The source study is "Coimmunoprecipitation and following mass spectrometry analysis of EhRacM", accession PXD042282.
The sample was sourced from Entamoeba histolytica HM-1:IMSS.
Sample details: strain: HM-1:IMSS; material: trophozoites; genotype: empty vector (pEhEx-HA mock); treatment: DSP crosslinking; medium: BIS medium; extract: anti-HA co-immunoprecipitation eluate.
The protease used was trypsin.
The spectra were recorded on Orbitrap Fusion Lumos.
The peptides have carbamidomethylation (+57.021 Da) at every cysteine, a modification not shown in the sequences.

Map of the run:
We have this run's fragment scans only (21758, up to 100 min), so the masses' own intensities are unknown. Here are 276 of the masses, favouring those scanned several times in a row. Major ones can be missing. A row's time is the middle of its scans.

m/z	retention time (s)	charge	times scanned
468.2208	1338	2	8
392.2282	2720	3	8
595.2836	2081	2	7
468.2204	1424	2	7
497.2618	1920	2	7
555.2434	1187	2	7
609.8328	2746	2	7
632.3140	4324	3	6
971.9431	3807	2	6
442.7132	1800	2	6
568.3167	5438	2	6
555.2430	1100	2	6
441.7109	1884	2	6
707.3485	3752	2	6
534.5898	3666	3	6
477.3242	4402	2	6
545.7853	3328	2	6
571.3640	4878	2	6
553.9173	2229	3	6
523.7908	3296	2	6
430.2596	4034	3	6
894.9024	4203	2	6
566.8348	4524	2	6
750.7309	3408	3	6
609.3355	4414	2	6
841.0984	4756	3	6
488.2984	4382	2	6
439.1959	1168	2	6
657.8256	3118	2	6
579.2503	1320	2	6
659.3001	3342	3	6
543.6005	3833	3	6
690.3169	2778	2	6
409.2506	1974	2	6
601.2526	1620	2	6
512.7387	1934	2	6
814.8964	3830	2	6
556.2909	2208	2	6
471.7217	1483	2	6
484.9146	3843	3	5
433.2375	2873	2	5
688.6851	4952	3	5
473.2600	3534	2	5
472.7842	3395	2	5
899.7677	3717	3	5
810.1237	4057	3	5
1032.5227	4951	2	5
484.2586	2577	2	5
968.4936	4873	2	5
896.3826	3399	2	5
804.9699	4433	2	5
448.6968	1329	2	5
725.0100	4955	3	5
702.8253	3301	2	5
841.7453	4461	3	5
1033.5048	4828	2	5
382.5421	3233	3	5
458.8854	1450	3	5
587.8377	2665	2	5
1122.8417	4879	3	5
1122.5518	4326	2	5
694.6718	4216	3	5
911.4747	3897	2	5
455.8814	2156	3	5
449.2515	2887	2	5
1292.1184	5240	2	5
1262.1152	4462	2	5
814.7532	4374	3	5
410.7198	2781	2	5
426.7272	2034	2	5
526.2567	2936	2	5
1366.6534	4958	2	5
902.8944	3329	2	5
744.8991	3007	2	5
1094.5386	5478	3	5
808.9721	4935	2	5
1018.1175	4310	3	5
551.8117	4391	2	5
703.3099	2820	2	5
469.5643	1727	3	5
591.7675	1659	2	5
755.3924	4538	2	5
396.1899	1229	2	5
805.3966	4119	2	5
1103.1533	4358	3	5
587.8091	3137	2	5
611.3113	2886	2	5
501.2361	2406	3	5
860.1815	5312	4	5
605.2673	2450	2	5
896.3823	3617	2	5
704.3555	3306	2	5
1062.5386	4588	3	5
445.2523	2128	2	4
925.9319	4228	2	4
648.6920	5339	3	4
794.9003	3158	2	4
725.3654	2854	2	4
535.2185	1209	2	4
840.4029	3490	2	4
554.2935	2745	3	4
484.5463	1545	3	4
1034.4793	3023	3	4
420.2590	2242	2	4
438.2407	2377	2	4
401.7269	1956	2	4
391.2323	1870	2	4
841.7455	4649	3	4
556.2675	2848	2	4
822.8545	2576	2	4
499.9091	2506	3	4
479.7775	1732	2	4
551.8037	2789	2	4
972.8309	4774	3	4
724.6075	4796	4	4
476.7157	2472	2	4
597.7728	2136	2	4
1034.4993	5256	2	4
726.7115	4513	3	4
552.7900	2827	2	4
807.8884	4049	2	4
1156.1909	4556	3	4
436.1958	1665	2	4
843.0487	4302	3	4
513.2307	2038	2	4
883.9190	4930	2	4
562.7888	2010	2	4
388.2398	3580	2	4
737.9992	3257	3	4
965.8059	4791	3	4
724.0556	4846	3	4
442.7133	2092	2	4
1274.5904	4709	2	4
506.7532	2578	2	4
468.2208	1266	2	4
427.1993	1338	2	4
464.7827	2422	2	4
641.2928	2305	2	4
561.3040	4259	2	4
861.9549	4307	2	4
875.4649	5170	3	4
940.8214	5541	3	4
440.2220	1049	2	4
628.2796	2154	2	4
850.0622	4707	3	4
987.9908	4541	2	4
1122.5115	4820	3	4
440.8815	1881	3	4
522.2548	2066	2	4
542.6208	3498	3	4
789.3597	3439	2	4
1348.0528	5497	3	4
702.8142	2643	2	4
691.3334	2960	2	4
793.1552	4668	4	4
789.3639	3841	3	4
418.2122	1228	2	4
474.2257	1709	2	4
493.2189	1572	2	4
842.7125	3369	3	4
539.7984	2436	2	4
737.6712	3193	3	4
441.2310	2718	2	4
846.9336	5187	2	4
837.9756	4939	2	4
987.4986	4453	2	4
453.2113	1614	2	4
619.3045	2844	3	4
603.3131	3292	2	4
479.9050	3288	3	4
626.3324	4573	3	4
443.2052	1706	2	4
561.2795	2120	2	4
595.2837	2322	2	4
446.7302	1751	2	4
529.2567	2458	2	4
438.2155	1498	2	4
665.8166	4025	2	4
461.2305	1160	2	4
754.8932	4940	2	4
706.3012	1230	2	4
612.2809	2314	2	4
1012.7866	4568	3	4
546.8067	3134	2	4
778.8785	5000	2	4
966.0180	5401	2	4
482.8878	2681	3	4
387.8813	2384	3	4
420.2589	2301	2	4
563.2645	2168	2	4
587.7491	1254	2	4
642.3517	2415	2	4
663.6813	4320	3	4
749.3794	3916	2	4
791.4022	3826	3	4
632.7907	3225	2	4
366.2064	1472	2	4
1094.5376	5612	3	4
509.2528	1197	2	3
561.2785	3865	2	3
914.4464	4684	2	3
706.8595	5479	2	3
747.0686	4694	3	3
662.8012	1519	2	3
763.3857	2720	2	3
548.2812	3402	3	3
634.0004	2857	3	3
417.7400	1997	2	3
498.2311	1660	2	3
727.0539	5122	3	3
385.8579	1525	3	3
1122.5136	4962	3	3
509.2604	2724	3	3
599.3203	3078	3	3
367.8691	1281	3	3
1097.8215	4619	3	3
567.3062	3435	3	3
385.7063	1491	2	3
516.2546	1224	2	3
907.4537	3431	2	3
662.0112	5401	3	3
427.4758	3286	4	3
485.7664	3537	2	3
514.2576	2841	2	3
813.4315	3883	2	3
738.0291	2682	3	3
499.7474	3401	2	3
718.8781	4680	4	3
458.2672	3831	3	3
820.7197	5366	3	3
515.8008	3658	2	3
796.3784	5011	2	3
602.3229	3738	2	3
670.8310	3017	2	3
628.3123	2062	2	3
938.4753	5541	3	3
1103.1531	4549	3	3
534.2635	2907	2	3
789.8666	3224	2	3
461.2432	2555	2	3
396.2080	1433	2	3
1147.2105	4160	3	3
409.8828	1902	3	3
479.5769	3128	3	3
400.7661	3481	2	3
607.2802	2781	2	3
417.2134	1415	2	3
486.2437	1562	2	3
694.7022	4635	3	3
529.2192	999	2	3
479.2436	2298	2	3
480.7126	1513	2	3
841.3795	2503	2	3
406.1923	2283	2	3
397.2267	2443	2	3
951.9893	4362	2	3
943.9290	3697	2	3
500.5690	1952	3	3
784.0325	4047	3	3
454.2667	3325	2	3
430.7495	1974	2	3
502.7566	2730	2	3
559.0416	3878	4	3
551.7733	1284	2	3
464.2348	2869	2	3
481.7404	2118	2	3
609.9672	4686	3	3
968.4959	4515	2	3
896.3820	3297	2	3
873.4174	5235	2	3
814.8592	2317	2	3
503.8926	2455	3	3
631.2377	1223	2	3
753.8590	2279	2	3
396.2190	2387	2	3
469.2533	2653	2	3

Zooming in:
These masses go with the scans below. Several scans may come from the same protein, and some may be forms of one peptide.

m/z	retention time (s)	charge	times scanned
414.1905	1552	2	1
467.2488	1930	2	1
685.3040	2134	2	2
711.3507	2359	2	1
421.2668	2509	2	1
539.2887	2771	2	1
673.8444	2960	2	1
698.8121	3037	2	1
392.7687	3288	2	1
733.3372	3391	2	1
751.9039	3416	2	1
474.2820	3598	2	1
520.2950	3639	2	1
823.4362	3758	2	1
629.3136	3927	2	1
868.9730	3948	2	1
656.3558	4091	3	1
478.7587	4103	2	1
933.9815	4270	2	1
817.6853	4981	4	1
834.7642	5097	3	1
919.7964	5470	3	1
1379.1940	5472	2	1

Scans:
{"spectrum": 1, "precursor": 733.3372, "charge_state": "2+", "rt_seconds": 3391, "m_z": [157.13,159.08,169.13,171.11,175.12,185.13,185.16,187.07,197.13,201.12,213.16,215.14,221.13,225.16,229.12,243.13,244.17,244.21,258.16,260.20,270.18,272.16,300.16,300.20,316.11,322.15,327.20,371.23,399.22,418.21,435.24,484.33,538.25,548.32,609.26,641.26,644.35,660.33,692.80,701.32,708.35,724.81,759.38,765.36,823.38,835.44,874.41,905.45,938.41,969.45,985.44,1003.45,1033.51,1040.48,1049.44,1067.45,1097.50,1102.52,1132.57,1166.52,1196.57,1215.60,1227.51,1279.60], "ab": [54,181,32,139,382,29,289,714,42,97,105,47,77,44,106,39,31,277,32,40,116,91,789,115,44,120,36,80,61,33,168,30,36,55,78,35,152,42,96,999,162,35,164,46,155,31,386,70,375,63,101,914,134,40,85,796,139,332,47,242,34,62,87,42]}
What it could be:
- GELVEDDCILM[Oxidation]R, probability 0.99
From: Filopodin, putative (EHI_167130, C4LYB3)
Peak annotations: 159.08 = a2; 175.12 = y1; 185.16 = LV-CO internal; 187.07 = b2; 201.12 = VE-CO internal; 213.16 = LV internal; 215.14 = EL-CO internal; 229.12 = VE internal; 243.13 = EL internal; 258.16 = y2-CH4SO; 272.16 = a3; 300.16 = b3; 322.15 = y2; 371.23 = a4; 399.22 = b4; 418.21 = y3-NH3; 435.24 = y3; 484.33 = y4-CH4SO; 548.32 = y4; 644.35 = y5-CH4SO; 708.35 = y5; 759.38 = y6-CH4SO; 823.38 = y6; 874.41 = y7-CH4SO; 938.41 = y7; 1003.45 = y8-CH4SO; 1049.44 = y8-H2O; 1067.45 = y8; 1102.52 = y9-CH4SO; 1166.52 = y9; 1215.60 = y10-CH4SO; 1279.60 = y10
Likely co-fragmented peptide: VAVVGAGFSAM[Oxidation]DAVR [z=2] - 171.11 = b2; 270.18 = b3; 765.36 = y7; 969.45 = y9; 1040.48 = y10; 1097.50 = y11; 1196.57 = y12

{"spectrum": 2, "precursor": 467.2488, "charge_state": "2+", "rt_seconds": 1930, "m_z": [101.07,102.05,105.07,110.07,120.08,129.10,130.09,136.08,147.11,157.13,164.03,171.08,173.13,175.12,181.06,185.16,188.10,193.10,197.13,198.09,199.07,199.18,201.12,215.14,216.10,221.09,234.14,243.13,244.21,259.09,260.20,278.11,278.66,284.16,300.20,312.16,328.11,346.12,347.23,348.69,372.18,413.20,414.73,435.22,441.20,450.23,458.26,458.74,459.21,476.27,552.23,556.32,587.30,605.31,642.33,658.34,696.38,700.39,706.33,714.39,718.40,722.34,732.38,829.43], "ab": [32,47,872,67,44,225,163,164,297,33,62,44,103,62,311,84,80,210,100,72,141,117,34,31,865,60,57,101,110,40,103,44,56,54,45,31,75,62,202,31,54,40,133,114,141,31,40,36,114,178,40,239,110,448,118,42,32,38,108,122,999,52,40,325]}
What it could be:
- SQIEESIK, probability 0.99
From: Filopodin, putative (EHI_167130, C4LYB3)
Peak annotations: 101.07 = imm(Q); 102.05 = imm(E); 129.10 = y1-H2O; 130.09 = y1-NH3; 147.11 = y1; 173.13 = SI-CO internal; 188.10 = a2; 198.09 = b2-H2O; 199.07 = b2-NH3; 201.12 = SI internal; 215.14 = IE-CO internal; 216.10 = b2; 243.13 = IE internal; 259.09 = EE internal; 260.20 = y2; 312.16 = b3-NH3; 328.11 = EES-H2O internal; 346.12 = EES internal; 347.23 = y3; 372.18 = IEE internal; 414.73 = y7-H2O++; 441.20 = b4-NH3; 458.26 = y4-H2O; 458.74 = precursor-NH3++; 459.21 = IEES internal; 476.27 = y4; 587.30 = y5-H2O; 605.31 = y5; 700.39 = y6-H2O; 718.40 = y6; 829.43 = y7-NH3

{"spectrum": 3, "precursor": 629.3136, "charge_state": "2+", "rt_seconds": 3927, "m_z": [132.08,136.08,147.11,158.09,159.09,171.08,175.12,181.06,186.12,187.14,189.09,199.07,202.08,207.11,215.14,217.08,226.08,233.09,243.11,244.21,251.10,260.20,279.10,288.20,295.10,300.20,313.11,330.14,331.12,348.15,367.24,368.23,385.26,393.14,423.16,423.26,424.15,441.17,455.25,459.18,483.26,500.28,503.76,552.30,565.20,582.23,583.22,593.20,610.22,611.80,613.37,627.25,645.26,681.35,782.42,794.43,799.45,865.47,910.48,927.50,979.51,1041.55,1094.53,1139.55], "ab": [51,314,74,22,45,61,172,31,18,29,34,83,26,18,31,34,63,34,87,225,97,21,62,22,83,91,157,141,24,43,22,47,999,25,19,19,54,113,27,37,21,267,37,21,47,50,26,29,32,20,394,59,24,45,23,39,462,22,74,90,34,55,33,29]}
What it could be:
- ESNQWLDPLR, probability 0.99
From: Filopodin, putative (EHI_167130, C4LYB3)
Peak annotations: 158.09 = y1-NH3; 159.09 = imm(W); 175.12 = y1; 189.09 = a2; 199.07 = b2-H2O; 202.08 = SN internal; 217.08 = b2; 243.11 = NQ internal; 288.20 = y2; 313.11 = b3-H2O; 330.14 = SNQ internal; 331.12 = b3; 367.24 = y3-H2O; 368.23 = y3-NH3; 385.26 = y3; 441.17 = b4-H2O; 455.25 = y7-H2O++; 459.18 = b4; 483.26 = y4-NH3; 500.28 = y4; 613.37 = y5; 627.25 = b5-H2O; 645.26 = b5; 782.42 = y6-NH3; 799.45 = y6; 910.48 = y7-NH3; 927.50 = y7; 1041.55 = y8

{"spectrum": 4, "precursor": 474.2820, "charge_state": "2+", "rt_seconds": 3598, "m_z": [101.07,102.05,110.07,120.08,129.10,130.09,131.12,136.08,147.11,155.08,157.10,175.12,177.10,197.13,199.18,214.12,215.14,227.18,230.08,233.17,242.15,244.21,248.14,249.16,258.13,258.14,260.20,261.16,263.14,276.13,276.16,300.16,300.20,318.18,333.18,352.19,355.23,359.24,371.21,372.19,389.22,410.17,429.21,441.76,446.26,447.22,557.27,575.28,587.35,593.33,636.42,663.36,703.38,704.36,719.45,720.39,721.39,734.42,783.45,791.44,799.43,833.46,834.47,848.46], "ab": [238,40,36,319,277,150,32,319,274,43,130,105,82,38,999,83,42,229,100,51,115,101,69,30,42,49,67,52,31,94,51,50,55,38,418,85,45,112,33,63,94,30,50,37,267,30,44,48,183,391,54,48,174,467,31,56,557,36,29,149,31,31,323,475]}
What it could be:
- LLQFIGEK, probability 0.99
From: Filopodin, putative (EHI_167130, C4LYB3)
Peak annotations: 101.07 = imm(Q); 102.05 = imm(E); 120.08 = imm(F); 129.10 = y1-H2O; 130.09 = y1-NH3; 147.11 = y1; 199.18 = a2; 227.18 = b2; 233.17 = FI-CO internal; 242.15 = LQ internal; 248.14 = QF-CO internal; 258.14 = y2-H2O; 261.16 = FI internal; 276.13 = QF internal; 276.16 = y2; 300.16 = IGE internal; 318.18 = FIG internal; 333.18 = y3; 352.19 = y6-H2O++; 355.23 = b3; 389.22 = LQF internal; 446.26 = y4; 447.22 = FIGE internal; 593.33 = y5; 703.38 = y6-H2O; 704.36 = y6-NH3; 721.39 = y6; 834.47 = y7

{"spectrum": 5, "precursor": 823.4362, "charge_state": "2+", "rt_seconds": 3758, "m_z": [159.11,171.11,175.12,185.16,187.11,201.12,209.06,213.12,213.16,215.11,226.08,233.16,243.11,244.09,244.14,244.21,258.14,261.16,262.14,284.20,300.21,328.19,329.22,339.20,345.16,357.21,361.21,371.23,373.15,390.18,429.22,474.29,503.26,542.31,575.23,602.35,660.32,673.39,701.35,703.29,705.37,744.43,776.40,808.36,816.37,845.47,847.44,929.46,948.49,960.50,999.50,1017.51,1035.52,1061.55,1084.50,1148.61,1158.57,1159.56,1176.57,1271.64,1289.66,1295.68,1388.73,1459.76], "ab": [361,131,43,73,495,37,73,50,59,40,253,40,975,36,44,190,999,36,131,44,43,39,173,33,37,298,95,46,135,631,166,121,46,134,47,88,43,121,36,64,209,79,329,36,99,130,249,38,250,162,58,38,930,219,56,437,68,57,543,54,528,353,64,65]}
What it could be:
- SVAVLDTDTAAQIVDK, probability 0.99
From: Filopodin, putative (EHI_167130, C4LYB3)
Peak annotations: 159.11 = a2; 171.11 = VA internal; 185.16 = VL-CO internal; 187.11 = b2; 213.16 = VL internal; 258.14 = b3; 262.14 = y2; 284.20 = AVL internal; 328.19 = VLD internal; 329.22 = a4; 339.20 = b4-H2O; 357.21 = b4; 361.21 = y3; 474.29 = y4; 602.35 = y5; 673.39 = y6; 744.43 = y7; 845.47 = y8; 960.50 = y9; 1061.55 = y10; 1158.57 = y11-H2O; 1159.56 = y11-NH3; 1176.57 = y11; 1271.64 = y12-H2O; 1289.66 = y12; 1388.73 = y13; 1459.76 = y14

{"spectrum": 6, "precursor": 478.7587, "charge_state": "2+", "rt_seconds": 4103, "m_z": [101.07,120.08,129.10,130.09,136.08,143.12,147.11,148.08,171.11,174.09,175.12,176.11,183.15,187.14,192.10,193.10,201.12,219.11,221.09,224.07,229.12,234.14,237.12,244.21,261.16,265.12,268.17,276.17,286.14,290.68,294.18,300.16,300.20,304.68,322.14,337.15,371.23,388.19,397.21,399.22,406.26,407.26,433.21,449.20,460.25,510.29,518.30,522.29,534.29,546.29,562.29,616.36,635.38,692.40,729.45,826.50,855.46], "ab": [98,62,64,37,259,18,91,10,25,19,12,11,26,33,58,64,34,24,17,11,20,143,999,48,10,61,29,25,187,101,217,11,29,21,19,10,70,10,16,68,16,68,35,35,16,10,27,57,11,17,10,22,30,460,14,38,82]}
What it could be:
- TYGLDIFK, probability 0.99
From: Filopodin, putative (EHI_167130, C4LYB3)
Peak annotations: 120.08 = imm(F); 129.10 = y1-H2O; 130.09 = y1-NH3; 136.08 = imm(Y); 143.12 = GL-CO internal; 147.11 = y1; 171.11 = GL internal; 193.10 = YG-CO internal; 201.12 = LD-CO internal; 221.09 = YG internal; 229.12 = LD internal; 237.12 = a2; 261.16 = IF internal; 265.12 = b2; 276.17 = y2-H2O; 286.14 = GLD internal; 294.18 = y2; 322.14 = b3; 399.22 = GLDI internal; 407.26 = y3; 449.20 = YGLD internal; 522.29 = y4; 635.38 = y5; 692.40 = y6; 855.46 = y7

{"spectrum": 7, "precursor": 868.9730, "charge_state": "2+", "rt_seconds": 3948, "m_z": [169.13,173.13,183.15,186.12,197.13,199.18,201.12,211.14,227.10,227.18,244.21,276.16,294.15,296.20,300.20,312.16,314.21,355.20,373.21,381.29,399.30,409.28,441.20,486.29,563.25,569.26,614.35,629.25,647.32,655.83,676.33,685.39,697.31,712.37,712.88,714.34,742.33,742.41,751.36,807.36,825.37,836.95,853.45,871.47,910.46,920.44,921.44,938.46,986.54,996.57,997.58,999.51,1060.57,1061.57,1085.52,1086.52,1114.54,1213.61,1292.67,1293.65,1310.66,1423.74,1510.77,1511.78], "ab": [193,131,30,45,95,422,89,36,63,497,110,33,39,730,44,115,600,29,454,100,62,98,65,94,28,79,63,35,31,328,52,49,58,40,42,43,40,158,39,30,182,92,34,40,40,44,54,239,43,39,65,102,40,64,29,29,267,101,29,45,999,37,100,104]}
What it could be:
- LLSLPVDEQGAQLPEK, probability 0.99
From: Filopodin, putative (EHI_167130, C4LYB3)
Peak annotations: 169.13 = PV-CO internal; 173.13 = LS-CO internal; 183.15 = LP-CO internal; 197.13 = PV internal; 199.18 = a2; 201.12 = LS internal; 211.14 = LP internal; 227.10 = PE internal; 227.18 = b2; 276.16 = y2; 296.20 = b3-H2O; 312.16 = PVD internal; 314.21 = b3; 355.20 = y3-H2O; 373.21 = y3; 409.28 = b4-H2O; 441.20 = PVDE internal; 486.29 = y4; 569.26 = PVDEQ internal; 614.35 = y5; 647.32 = y12-NH3++; 655.83 = y12++; 685.39 = y6; 712.37 = y13++; 712.88 = y13++ 13C; 742.41 = y7; 853.45 = y8-NH3; 999.51 = y9; 1114.54 = y10; 1213.61 = y11; 1310.66 = y12; 1423.74 = y13; 1510.77 = y14; 1511.78 = y14 13C
Likely co-fragmented peptide: KFGDDLPLVTINEM[Oxidation]K [z=2] - 294.15 = y2; 563.25 = b5; 676.33 = b6; 751.36 = y6; 1060.57 = y9

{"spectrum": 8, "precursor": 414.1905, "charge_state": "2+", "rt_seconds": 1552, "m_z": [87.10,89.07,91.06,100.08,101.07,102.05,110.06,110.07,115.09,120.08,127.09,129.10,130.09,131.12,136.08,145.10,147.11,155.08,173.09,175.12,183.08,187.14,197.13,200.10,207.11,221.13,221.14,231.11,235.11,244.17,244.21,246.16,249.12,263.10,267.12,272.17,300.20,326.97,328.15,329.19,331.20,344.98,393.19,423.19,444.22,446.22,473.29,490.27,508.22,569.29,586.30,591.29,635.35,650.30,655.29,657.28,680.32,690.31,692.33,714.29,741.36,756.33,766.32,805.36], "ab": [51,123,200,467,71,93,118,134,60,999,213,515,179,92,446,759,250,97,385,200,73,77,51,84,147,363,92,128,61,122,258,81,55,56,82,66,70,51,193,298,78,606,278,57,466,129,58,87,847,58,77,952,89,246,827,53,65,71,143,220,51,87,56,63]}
What it could be:
- ATFDM[Oxidation]AR, probability 0.99
From: Filopodin, putative (EHI_167130, C4LYB3)
Peak annotations: 120.08 = imm(F); 145.10 = a2; 155.08 = b2-H2O; 173.09 = b2; 175.12 = y1; 246.16 = y2; 328.15 = y5++; 329.19 = y3-CH4SO; 393.19 = y3; 444.22 = y4-CH4SO; 508.22 = y4; 591.29 = y5-CH4SO; 655.29 = y5; 692.33 = y6-CH4SO; 756.33 = y6

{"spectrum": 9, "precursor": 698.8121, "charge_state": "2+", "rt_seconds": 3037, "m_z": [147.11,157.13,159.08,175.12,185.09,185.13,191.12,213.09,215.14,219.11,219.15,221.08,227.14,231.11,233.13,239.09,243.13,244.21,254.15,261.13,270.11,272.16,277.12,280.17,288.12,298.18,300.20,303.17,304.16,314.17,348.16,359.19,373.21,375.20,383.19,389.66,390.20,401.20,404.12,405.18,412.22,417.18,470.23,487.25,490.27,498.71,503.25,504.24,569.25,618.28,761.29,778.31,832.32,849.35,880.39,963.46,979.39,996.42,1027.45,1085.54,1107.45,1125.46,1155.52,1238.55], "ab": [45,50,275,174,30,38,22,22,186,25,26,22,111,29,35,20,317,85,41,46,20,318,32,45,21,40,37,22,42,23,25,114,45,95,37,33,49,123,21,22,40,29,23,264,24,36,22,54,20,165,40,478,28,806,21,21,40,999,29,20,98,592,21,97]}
What it could be:
- SALEFACNEAER, probability 0.99
From: Filopodin, putative (EHI_167130, C4LYB3)
Peak annotations: 157.13 = AL-CO internal; 159.08 = b2; 175.12 = y1; 185.13 = AL internal; 191.12 = FA-CO internal; 219.11 = FA internal; 254.15 = b3-H2O; 272.16 = b3; 277.12 = EF internal; 304.16 = y2; 314.17 = ALE internal; 348.16 = EFA internal; 373.21 = a4; 375.20 = y3; 383.19 = b4-H2O; 389.66 = y6++; 390.20 = LEF internal; 401.20 = b4; 404.12 = CNE internal; 498.71 = y8++; 504.24 = y4; 618.28 = y5; 761.29 = y6-NH3; 778.31 = y6; 832.32 = y7-NH3; 849.35 = y7; 979.39 = y8-NH3; 996.42 = y8; 1107.45 = y9-H2O; 1125.46 = y9; 1238.55 = y10
Likely co-fragmented peptide: IEQFCM[Oxidation]TLPDK [z=2] - 147.11 = y1; 243.13 = b2; 359.19 = y3; 880.39 = y7; 1027.45 = y8; 1155.52 = y9

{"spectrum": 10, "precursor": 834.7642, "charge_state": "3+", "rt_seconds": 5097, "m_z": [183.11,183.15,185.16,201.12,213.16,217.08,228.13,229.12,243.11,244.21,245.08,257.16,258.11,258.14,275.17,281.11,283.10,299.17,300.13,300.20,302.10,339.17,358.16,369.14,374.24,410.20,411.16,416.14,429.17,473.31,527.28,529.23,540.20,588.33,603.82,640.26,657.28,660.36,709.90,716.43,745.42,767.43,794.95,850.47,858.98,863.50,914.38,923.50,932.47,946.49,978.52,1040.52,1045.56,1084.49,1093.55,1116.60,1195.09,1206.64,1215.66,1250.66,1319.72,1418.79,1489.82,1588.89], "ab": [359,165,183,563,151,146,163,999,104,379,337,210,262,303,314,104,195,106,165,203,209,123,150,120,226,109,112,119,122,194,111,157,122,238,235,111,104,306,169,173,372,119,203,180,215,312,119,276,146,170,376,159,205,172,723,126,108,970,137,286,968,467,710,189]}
What it could be:
- IDEGNQEQVAVILDDFKDVVQK, probability 0.99
From: Filopodin, putative (EHI_167130, C4LYB3)
Peak annotations: 185.16 = VI-CO internal; 201.12 = a2; 213.16 = VI internal; 217.08 = DE-CO internal; 228.13 = QV internal; 229.12 = b2; 243.11 = NQ internal; 245.08 = DE internal; 257.16 = y2-H2O; 258.11 = QE internal; 258.14 = y2-NH3; 275.17 = y2; 299.17 = QVA internal; 300.13 = GNQ internal; 302.10 = DEG internal; 358.16 = b3; 374.24 = y3; 416.14 = DEGN internal; 429.17 = EGNQ internal; 473.31 = y4; 529.23 = b5; 588.33 = y5; 603.82 = y10++; 640.26 = b6-NH3; 657.28 = b6; 660.36 = y11++; 709.90 = y12++; 716.43 = y6; 745.42 = y13++; 794.95 = y14++; 850.47 = y15-NH3++; 858.98 = y15++; 863.50 = y7; 914.38 = b8; 923.50 = y16++; 978.52 = y8; 1084.49 = b10; 1093.55 = y9; 1195.09 = y21++; 1206.64 = y10; 1319.72 = y11; 1418.79 = y12; 1489.82 = y13; 1588.89 = y14

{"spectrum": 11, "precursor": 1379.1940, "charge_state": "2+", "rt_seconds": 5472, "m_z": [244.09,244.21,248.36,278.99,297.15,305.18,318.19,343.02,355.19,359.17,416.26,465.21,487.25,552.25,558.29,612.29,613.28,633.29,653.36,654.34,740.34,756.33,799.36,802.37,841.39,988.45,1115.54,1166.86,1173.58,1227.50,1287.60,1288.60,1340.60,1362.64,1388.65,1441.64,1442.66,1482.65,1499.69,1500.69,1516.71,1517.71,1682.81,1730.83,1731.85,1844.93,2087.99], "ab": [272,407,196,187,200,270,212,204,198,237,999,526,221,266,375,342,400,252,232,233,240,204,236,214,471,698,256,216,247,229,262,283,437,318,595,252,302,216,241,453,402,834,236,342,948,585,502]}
What it could be:
- ATVTNALNELTIQTDALFTQFCASK, probability 0.99
From: Filopodin, putative (EHI_167130, C4LYB3)
Peak annotations: 305.18 = y3; 355.19 = b4-H2O; 465.21 = y4; 487.25 = b5; 558.29 = b6; 612.29 = y5; 653.36 = b7-H2O; 654.34 = b7-NH3; 740.34 = y6; 841.39 = y7; 988.45 = y8; 1287.60 = y11; 1288.60 = y11 13C; 1388.65 = y12; 1499.69 = y13-NH3; 1516.71 = y13; 1730.83 = y15

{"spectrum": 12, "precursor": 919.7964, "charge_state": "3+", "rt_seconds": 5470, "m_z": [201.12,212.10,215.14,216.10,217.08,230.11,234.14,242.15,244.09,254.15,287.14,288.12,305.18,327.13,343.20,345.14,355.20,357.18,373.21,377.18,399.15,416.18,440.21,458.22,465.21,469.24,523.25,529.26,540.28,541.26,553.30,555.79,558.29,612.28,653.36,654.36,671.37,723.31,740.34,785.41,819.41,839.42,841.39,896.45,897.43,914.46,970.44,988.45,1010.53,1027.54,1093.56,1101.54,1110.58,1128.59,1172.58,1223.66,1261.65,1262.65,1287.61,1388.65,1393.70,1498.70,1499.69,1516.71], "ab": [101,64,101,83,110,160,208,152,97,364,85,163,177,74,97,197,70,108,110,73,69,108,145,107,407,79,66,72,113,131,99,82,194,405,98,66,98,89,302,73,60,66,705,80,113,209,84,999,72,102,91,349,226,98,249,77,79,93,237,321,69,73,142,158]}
The same neutral mass as scan 11, at another charge and at about the same time. Recurring here: scan 11's y4, y5, y6, y7, y8, y11, y12 and y13.
What it could be:
- ATVTNALNELTIQTDALFTQFCASK, probability 0.99
From: Filopodin, putative (EHI_167130, C4LYB3)
Peak annotations: 201.12 = TV internal; 212.10 = QT-H2O internal; 215.14 = LT internal; 216.10 = TN internal; 217.08 = TD internal; 230.11 = QT internal; 234.14 = y2; 242.15 = IQ internal; 244.09 = NE internal; 254.15 = b3-H2O; 287.14 = TNA internal; 288.12 = TDA internal; 305.18 = y3; 327.13 = QTD-H2O internal; 343.20 = TIQ internal; 345.14 = QTD internal; 355.20 = b4-H2O; 357.18 = LNE internal; 373.21 = b4; 377.18 = FTQ internal; 416.18 = QTDA internal; 458.22 = NELT internal; 465.21 = y4; 469.24 = b5-H2O; 540.28 = b6-H2O; 541.26 = b6-NH3; 558.29 = b6; 612.28 = y5; 653.36 = b7-H2O; 671.37 = b7; 723.31 = y6-NH3; 740.34 = y6; 785.41 = b8; 841.39 = y7; 896.45 = b9-H2O; 897.43 = b9-NH3; 914.46 = b9; 970.44 = y8-H2O; 988.45 = y8; 1027.54 = b10; 1101.54 = y9; 1110.58 = b11-H2O; 1128.59 = b11; 1172.58 = y10; 1223.66 = b12-H2O; 1287.61 = y11; 1388.65 = y12; 1498.70 = y13-H2O; 1499.69 = y13-NH3; 1516.71 = y13

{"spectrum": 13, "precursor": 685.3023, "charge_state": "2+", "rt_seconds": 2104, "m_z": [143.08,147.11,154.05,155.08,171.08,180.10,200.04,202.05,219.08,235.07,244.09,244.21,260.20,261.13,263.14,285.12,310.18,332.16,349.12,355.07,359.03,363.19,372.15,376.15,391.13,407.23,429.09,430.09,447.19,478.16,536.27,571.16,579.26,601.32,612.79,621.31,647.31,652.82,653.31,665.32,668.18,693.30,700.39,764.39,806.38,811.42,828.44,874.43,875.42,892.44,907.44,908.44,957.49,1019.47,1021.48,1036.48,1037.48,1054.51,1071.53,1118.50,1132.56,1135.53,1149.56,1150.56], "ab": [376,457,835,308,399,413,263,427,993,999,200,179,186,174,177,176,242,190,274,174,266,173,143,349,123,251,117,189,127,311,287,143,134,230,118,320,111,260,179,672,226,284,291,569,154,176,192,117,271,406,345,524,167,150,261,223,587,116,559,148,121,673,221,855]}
What it could be:
- SM[Oxidation]NEQVEEM[Oxidation]LK, probability 0.99
From: Filopodin, putative (EHI_167130, C4LYB3)
Peak annotations: 147.11 = y1; 171.08 = b2-CH4SO; 235.07 = b2; 260.20 = y2; 285.12 = b3-CH4SO; 349.12 = b3; 372.15 = NEQ internal; 391.13 = M[Oxidation]NE internal; 407.23 = y3; 478.16 = b4; 536.27 = y4; 601.32 = y5-CH4SO; 647.31 = y5-H2O; 665.32 = y5; 700.39 = y6-CH4SO; 764.39 = y6; 828.44 = y7-CH4SO; 874.43 = y7-H2O; 875.42 = y7-NH3; 892.44 = y7; 957.49 = y8-CH4SO; 1021.48 = y8; 1071.53 = y9-CH4SO; 1118.50 = y9-NH3; 1135.53 = y9
Likely co-fragmented peptide: AM[Oxidation]LETINSESEK [z=2] - 219.08 = b2; 332.16 = b3; 363.19 = y3; 579.26 = y5; 693.30 = y6; 806.38 = y7; 907.44 = y8; 1036.48 = y9; 1149.56 = y10

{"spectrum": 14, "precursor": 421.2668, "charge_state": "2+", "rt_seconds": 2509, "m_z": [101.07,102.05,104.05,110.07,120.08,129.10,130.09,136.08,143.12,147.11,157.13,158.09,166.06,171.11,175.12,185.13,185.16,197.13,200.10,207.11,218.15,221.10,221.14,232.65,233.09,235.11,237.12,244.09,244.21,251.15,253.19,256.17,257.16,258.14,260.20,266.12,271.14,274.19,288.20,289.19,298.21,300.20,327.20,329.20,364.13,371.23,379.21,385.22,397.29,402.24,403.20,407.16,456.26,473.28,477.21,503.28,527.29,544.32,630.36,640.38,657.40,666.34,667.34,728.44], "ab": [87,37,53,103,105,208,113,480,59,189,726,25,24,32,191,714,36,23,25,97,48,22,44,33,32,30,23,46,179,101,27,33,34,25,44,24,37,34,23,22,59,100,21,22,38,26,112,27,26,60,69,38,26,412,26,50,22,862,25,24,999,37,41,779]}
What it could be:
- IALAAQVR, probability 0.99
From: Filopodin, putative (EHI_167130, C4LYB3)
Peak annotations: 101.07 = imm(Q); 157.13 = a2; 158.09 = y1-NH3; 175.12 = y1; 185.13 = b2; 200.10 = AQ internal; 256.17 = ALA internal; 257.16 = y2-NH3; 271.14 = AAQ internal; 274.19 = y2; 298.21 = b3; 327.20 = ALAA internal; 329.20 = y6++; 385.22 = y3-NH3; 402.24 = y3; 456.26 = y4-NH3; 473.28 = y4; 527.29 = y5-NH3; 544.32 = y5; 640.38 = y6-NH3; 657.40 = y6; 728.44 = y7

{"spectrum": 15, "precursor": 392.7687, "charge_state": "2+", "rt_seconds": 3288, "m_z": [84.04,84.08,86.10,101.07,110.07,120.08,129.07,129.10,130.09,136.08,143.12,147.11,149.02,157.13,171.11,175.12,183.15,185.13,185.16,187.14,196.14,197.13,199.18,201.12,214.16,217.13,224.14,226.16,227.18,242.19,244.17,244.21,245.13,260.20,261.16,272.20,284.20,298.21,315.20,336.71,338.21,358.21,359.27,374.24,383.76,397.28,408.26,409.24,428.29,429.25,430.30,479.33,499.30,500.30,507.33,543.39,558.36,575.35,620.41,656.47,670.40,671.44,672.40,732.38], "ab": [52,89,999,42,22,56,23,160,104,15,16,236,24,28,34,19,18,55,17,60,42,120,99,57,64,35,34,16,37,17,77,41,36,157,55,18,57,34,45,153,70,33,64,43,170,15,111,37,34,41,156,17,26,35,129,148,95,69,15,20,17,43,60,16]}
What it could be:
- QLLAVIK, probability 0.99
From: Filopodin, putative (EHI_167130, C4LYB3)
Peak annotations: 84.04 = imm(Q-NH3); 84.08 = imm(K-NH3); 86.10 = imm(L/I); 101.07 = a1; 129.10 = y1-H2O; 130.09 = y1-NH3; 143.12 = AV-CO internal; 147.11 = y1; 157.13 = LA-CO internal; 171.11 = AV internal; 185.13 = LA internal; 199.18 = LL-CO internal; 214.16 = a2; 224.14 = b2-H2O; 227.18 = LL internal; 242.19 = y2-H2O; 260.20 = y2; 272.20 = y5++; 284.20 = LAV internal; 298.21 = LLA internal; 338.21 = b3-NH3; 359.27 = y3; 383.76 = precursor-H2O++; 397.28 = LLAV internal; 408.26 = b4-H2O; 409.24 = b4-NH3; 430.30 = y4; 507.33 = b5-H2O; 543.39 = y5; 620.41 = b6-H2O; 656.47 = y6

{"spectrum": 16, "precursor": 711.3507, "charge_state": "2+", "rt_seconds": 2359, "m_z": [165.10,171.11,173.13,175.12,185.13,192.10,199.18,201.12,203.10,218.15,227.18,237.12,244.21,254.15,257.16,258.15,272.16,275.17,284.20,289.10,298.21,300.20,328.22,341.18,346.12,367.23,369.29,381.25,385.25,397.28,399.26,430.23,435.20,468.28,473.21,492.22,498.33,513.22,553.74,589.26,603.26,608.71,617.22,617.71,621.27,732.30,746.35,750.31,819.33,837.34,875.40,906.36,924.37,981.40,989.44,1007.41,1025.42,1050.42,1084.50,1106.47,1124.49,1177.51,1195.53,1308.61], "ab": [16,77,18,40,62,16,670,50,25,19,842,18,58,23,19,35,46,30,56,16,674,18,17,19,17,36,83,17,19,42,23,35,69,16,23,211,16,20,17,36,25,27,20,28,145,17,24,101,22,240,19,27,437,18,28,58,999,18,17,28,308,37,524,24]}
What it could be:
- LLAVTSSEEGCQK, probability 0.99
From: Filopodin, putative (EHI_167130, C4LYB3)
Peak annotations: 171.11 = AV internal; 173.13 = VT-CO internal; 185.13 = LA internal; 199.18 = a2; 201.12 = VT internal; 227.18 = b2; 254.15 = AVT-H2O internal; 257.16 = y2-H2O; 258.15 = y2-NH3; 272.16 = AVT internal; 275.17 = y2; 284.20 = LAV internal; 289.10 = CQ internal; 298.21 = b3; 369.29 = a4; 385.25 = LAVT internal; 397.28 = b4; 435.20 = y3; 492.22 = y4; 498.33 = b5; 513.22 = y9++; 553.74 = y10-H2O++; 589.26 = y11-H2O++; 603.26 = y5-H2O; 621.27 = y5; 732.30 = y6-H2O; 750.31 = y6; 819.33 = y7-H2O; 837.34 = y7; 906.36 = y8-H2O; 924.37 = y8; 1007.41 = y9-H2O; 1025.42 = y9; 1106.47 = y10-H2O; 1124.49 = y10; 1177.51 = y11-H2O; 1195.53 = y11; 1308.61 = y12

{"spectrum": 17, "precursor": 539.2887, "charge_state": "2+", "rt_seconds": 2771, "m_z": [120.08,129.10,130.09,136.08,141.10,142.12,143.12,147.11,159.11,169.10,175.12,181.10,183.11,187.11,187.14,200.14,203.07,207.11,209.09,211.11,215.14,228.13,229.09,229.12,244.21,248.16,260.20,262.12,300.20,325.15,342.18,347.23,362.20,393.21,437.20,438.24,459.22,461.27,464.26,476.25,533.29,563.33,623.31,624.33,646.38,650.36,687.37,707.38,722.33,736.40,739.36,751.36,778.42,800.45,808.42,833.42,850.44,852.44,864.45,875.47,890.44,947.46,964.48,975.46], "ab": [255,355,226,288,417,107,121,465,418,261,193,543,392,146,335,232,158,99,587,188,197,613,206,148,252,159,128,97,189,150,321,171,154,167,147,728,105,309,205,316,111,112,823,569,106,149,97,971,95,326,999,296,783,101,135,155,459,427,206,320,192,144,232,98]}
What it could be:
- LNNLFNNTK, probability 0.99
From: Filopodin, putative (EHI_167130, C4LYB3)
Peak annotations: 120.08 = imm(F); 129.10 = y1-H2O; 130.09 = y1-NH3; 147.11 = y1; 200.14 = a2; 211.11 = b2-NH3; 228.13 = b2; 248.16 = y2; 325.15 = b3-NH3; 342.18 = b3; 362.20 = y3; 459.22 = y4-NH3; 476.25 = y4; 623.31 = y5; 736.40 = y6; 833.42 = y7-NH3; 850.44 = y7; 947.46 = y8-NH3; 964.48 = y8
Likely co-fragmented peptide: SDPAGSVAAFR [z=2] - 175.12 = y1; 203.07 = b2; 464.26 = y4; 563.33 = y5; 650.36 = y6; 707.38 = y7; 778.42 = y8; 875.47 = y9

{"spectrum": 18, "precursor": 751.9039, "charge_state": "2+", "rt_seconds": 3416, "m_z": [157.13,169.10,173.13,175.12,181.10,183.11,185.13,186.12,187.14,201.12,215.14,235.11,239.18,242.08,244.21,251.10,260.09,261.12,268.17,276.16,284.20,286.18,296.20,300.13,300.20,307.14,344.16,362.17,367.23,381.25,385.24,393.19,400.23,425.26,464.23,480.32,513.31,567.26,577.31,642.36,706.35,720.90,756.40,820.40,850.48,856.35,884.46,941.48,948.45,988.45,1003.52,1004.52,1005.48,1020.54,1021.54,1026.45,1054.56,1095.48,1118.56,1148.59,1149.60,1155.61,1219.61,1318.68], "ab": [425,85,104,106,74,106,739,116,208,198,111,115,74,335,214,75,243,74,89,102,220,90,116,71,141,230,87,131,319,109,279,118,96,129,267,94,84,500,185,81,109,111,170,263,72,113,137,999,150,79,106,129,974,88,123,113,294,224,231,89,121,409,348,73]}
What it could be:
- ALVTLGQNEIAAM[Oxidation]R, probability 0.99
From: Filopodin, putative (EHI_167130, C4LYB3)
Peak annotations: 157.13 = a2; 175.12 = y1; 185.13 = b2; 284.20 = b3; 300.13 = GQN internal; 367.23 = b4-H2O; 385.24 = b4; 393.19 = y3; 400.23 = y4-CH4SO; 464.23 = y4; 480.32 = b5-H2O; 513.31 = y5-CH4SO; 577.31 = y5; 642.36 = y6-CH4SO; 706.35 = y6; 756.40 = y7-CH4SO; 820.40 = y7; 884.46 = y8-CH4SO; 941.48 = y9-CH4SO; 948.45 = y8; 988.45 = y9-NH3; 1005.48 = y9; 1054.56 = y10-CH4SO; 1118.56 = y10; 1155.61 = y11-CH4SO; 1219.61 = y11; 1318.68 = y12

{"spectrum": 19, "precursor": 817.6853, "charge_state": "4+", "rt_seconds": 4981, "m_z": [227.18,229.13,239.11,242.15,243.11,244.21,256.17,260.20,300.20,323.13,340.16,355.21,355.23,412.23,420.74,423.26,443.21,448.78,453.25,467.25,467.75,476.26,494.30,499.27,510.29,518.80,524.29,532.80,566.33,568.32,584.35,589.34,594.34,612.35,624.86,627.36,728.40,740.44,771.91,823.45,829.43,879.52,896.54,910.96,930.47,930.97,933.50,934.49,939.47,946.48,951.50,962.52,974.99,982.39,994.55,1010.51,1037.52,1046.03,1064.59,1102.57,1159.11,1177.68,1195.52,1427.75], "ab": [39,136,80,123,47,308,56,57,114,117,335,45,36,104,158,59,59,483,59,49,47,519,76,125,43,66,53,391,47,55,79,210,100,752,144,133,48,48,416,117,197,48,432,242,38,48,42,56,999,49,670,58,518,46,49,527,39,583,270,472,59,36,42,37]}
What it could be:
- HTLFLPNQILAAAGYDSTETLDIRPLNQR, probability 0.99
From: Filopodin, putative (EHI_167130, C4LYB3)
Peak annotations: 227.18 = IL internal; 239.11 = b2; 242.15 = QI internal; 243.11 = NQ internal; 256.17 = LAA internal; 340.16 = PNQ internal; 355.21 = b6++; 355.23 = QIL internal; 412.23 = b7++; 448.78 = y7++; 453.25 = LPNQ internal; 467.25 = b8-H2O++; 467.75 = b8-NH3++; 476.26 = b8++; 499.27 = b4; 524.29 = b9-NH3++; 532.80 = b9++; 566.33 = PNQIL internal; 584.35 = a5; 589.34 = b10++; 594.34 = b5-H2O; 612.35 = b5; 624.86 = b11++; 627.36 = y5; 728.40 = y12++; 771.91 = y13++; 823.45 = b7; 829.43 = y14++; 879.52 = y7-NH3; 896.54 = y7; 910.96 = y15++; 930.47 = y16-H2O++; 930.97 = y16-H2O++ 13C; 933.50 = b8-H2O; 939.47 = y16++; 951.50 = b8; 974.99 = y17++; 994.55 = y8-NH3; 1010.51 = y18++; 1037.52 = y19-NH3++; 1046.03 = y19++; 1064.59 = b9; 1102.57 = y20++; 1159.11 = y21++; 1177.68 = b10

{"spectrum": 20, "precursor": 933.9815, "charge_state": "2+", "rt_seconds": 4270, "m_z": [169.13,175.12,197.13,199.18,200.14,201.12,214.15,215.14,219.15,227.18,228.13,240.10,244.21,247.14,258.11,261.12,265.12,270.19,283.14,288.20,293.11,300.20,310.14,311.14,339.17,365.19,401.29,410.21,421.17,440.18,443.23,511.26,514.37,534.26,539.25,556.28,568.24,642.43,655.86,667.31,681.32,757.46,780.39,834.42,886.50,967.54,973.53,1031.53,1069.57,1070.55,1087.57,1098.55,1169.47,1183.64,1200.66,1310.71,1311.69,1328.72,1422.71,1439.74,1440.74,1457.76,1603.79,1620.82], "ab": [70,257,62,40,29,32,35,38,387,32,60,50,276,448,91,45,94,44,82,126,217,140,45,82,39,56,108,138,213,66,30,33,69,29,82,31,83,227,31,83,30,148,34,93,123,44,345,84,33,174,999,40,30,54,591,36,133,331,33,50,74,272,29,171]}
What it could be:
- VFYEQINSEDQLLIR, probability 0.99
From: Filopodin, putative (EHI_167130, C4LYB3)
Peak annotations: 175.12 = y1; 199.18 = LL-CO internal; 200.14 = IN-CO internal; 219.15 = a2; 227.18 = LL internal; 228.13 = IN internal; 240.10 = EQ-H2O internal; 247.14 = b2; 258.11 = EQ internal; 265.12 = YE-CO internal; 270.19 = y2-H2O; 283.14 = FY-CO internal; 288.20 = y2; 293.11 = YE internal; 311.14 = FY internal; 401.29 = y3; 410.21 = b3; 421.17 = YEQ internal; 440.18 = FYE internal; 443.23 = QINS internal; 511.26 = a4; 514.37 = y4; 534.26 = YEQI internal; 539.25 = b4; 568.24 = FYEQ internal; 642.43 = y5; 655.86 = y11-H2O++; 667.31 = b5; 757.46 = y6; 780.39 = b6; 886.50 = y7; 973.53 = y8; 1069.57 = y9-H2O; 1070.55 = y9-NH3; 1087.57 = y9; 1183.64 = y10-NH3; 1200.66 = y10; 1310.71 = y11-H2O; 1311.69 = y11-NH3; 1328.72 = y11; 1439.74 = y12-H2O; 1440.74 = y12-NH3; 1457.76 = y12; 1603.79 = y13-NH3; 1620.82 = y13

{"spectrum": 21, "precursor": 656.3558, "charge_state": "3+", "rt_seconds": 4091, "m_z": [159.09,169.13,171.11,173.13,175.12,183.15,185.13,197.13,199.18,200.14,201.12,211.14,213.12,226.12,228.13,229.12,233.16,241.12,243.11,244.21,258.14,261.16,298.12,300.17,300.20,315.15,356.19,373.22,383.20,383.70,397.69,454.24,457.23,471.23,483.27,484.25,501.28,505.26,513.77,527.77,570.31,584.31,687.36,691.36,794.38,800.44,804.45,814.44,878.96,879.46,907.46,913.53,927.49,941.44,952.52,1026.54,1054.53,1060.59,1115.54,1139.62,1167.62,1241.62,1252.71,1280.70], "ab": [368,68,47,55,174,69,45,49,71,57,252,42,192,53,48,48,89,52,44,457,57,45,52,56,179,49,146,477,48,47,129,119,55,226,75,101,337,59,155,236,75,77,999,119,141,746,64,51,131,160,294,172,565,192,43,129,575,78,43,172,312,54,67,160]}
What it could be:
- LPERPQGEFILWQPTR, probability 0.99
From: Filopodin, putative (EHI_167130, C4LYB3)
Peak annotations: 159.09 = imm(W); 175.12 = y1; 183.15 = a2; 211.14 = b2; 226.12 = PQ internal; 233.16 = FI-CO internal; 261.16 = FI internal; 300.17 = LW internal; 315.15 = WQ internal; 356.19 = y3-NH3; 373.22 = y3; 383.20 = PER internal; 454.24 = b8++; 483.27 = y4-H2O; 484.25 = y4-NH3; 501.28 = y4; 527.77 = b9++; 584.31 = b10++; 687.36 = y5; 800.44 = y6; 814.44 = y13++; 878.96 = y14++; 879.46 = a8; 907.46 = b8; 913.53 = y7; 927.49 = y15++; 1026.54 = a9; 1054.53 = b9; 1060.59 = y8; 1139.62 = a10; 1167.62 = b10; 1252.71 = a11; 1280.70 = b11

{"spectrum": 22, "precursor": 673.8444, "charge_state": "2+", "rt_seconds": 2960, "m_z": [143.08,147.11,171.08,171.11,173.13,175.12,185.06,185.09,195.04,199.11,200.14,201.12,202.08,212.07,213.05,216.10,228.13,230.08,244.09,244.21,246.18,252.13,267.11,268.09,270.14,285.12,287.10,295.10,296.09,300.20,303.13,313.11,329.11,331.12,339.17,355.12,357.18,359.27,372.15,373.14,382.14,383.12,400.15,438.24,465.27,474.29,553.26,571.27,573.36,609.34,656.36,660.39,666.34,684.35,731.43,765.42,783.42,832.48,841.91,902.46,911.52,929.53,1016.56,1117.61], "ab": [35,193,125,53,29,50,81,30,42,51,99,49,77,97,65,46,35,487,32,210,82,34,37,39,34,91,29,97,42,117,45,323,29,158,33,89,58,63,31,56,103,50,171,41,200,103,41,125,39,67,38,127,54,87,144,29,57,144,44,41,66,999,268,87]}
What it could be:
- DNTSPTASVDLVK, probability 0.99
From: Filopodin, putative (EHI_167130, C4LYB3)
Peak annotations: 147.11 = y1; 171.11 = PT-CO internal; 185.09 = SP internal; 199.11 = PT internal; 202.08 = a2; 212.07 = b2-H2O; 213.05 = b2-NH3; 216.10 = NT internal; 230.08 = b2; 246.18 = y2; 252.13 = PTA-H2O internal; 270.14 = PTA internal; 303.13 = a3; 313.11 = b3-H2O; 331.12 = b3; 357.18 = SPTA internal; 359.27 = y3; 400.15 = b4-H2O; 465.27 = y9++; 474.29 = y4; 571.27 = PTASVD internal; 573.36 = y5; 660.39 = y6; 731.43 = y7; 832.48 = y8; 911.52 = y9-H2O; 929.53 = y9; 1016.56 = y10; 1117.61 = y11

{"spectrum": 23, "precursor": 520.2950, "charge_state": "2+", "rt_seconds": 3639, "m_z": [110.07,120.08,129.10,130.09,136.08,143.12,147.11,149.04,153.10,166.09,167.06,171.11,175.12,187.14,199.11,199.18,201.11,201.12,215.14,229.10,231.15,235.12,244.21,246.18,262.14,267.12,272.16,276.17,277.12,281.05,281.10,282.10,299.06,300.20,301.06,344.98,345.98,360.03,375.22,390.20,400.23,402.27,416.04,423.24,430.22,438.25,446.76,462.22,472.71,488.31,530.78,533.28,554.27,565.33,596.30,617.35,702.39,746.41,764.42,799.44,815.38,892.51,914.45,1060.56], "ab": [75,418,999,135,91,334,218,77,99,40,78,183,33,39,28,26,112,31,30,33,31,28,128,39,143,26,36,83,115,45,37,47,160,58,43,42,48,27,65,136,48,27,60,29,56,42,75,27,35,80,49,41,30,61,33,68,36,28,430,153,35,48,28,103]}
What it could be:
- FKFELIDK, probability 0.99
From: Filopodin, putative (EHI_167130, C4LYB3)
Peak annotations: 120.08 = imm(F); 129.10 = y1-H2O; 130.09 = y1-NH3; 147.11 = y1; 262.14 = y2; 276.17 = b2; 375.22 = y3; 390.20 = FEL internal; 423.24 = b3; 438.25 = y7-NH3++; 446.76 = y7++; 488.31 = y4; 617.35 = y5; 746.41 = y6-H2O; 764.42 = y6; 892.51 = y7

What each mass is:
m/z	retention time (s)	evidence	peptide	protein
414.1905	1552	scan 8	ATFDM[Oxidation]AR	Filopodin, putative (C4LYB3)
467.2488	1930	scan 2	SQIEESIK	Filopodin, putative (C4LYB3)
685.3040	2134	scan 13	SM[Oxidation]NEQVEEM[Oxidation]LK	Filopodin, putative (C4LYB3)
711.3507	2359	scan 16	LLAVTSSEEGCQK	Filopodin, putative (C4LYB3)
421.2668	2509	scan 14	IALAAQVR	Filopodin, putative (C4LYB3)
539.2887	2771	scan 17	LNNLFNNTK	Filopodin, putative (C4LYB3)
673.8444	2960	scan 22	DNTSPTASVDLVK	Filopodin, putative (C4LYB3)
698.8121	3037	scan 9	SALEFACNEAER	Filopodin, putative (C4LYB3)
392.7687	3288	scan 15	QLLAVIK	Filopodin, putative (C4LYB3)
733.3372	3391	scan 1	GELVEDDCILM[Oxidation]R	Filopodin, putative (C4LYB3)
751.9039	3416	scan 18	ALVTLGQNEIAAM[Oxidation]R	Filopodin, putative (C4LYB3)
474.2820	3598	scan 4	LLQFIGEK	Filopodin, putative (C4LYB3)
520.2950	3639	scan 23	FKFELIDK	Filopodin, putative (C4LYB3)
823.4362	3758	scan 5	SVAVLDTDTAAQIVDK	Filopodin, putative (C4LYB3)
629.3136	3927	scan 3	ESNQWLDPLR	Filopodin, putative (C4LYB3)
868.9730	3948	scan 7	LLSLPVDEQGAQLPEK	Filopodin, putative (C4LYB3)
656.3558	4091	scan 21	LPERPQGEFILWQPTR	Filopodin, putative (C4LYB3)
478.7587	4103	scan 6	TYGLDIFK	Filopodin, putative (C4LYB3)
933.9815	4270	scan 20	VFYEQINSEDQLLIR	Filopodin, putative (C4LYB3)
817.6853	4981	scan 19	HTLFLPNQILAAAGYDSTETLDIRPLNQR	Filopodin, putative (C4LYB3)
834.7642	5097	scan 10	IDEGNQEQVAVILDDFKDVVQK	Filopodin, putative (C4LYB3)
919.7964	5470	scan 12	ATVTNALNELTIQTDALFTQFCASK	Filopodin, putative (C4LYB3)
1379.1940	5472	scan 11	ATVTNALNELTIQTDALFTQFCASK	Filopodin, putative (C4LYB3)

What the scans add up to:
- Scans 1, 2, 3, 4, 5, 6, 7, 8, 9, 10, 11, 12, 13, 14, 15, 16, 17, 18, 19, 20, 21, 22 and 23: 22 peptides of Filopodin, putative (EHI_167130, C4LYB3). These scans cover residues 14-42, 47-99, 115-122, 143-167, 262-268, 295-302, 495-519, 641-667, 784-805, 819-830, 866-873, 896-922, 951-978 and 1027-1034 of its 1623 residues.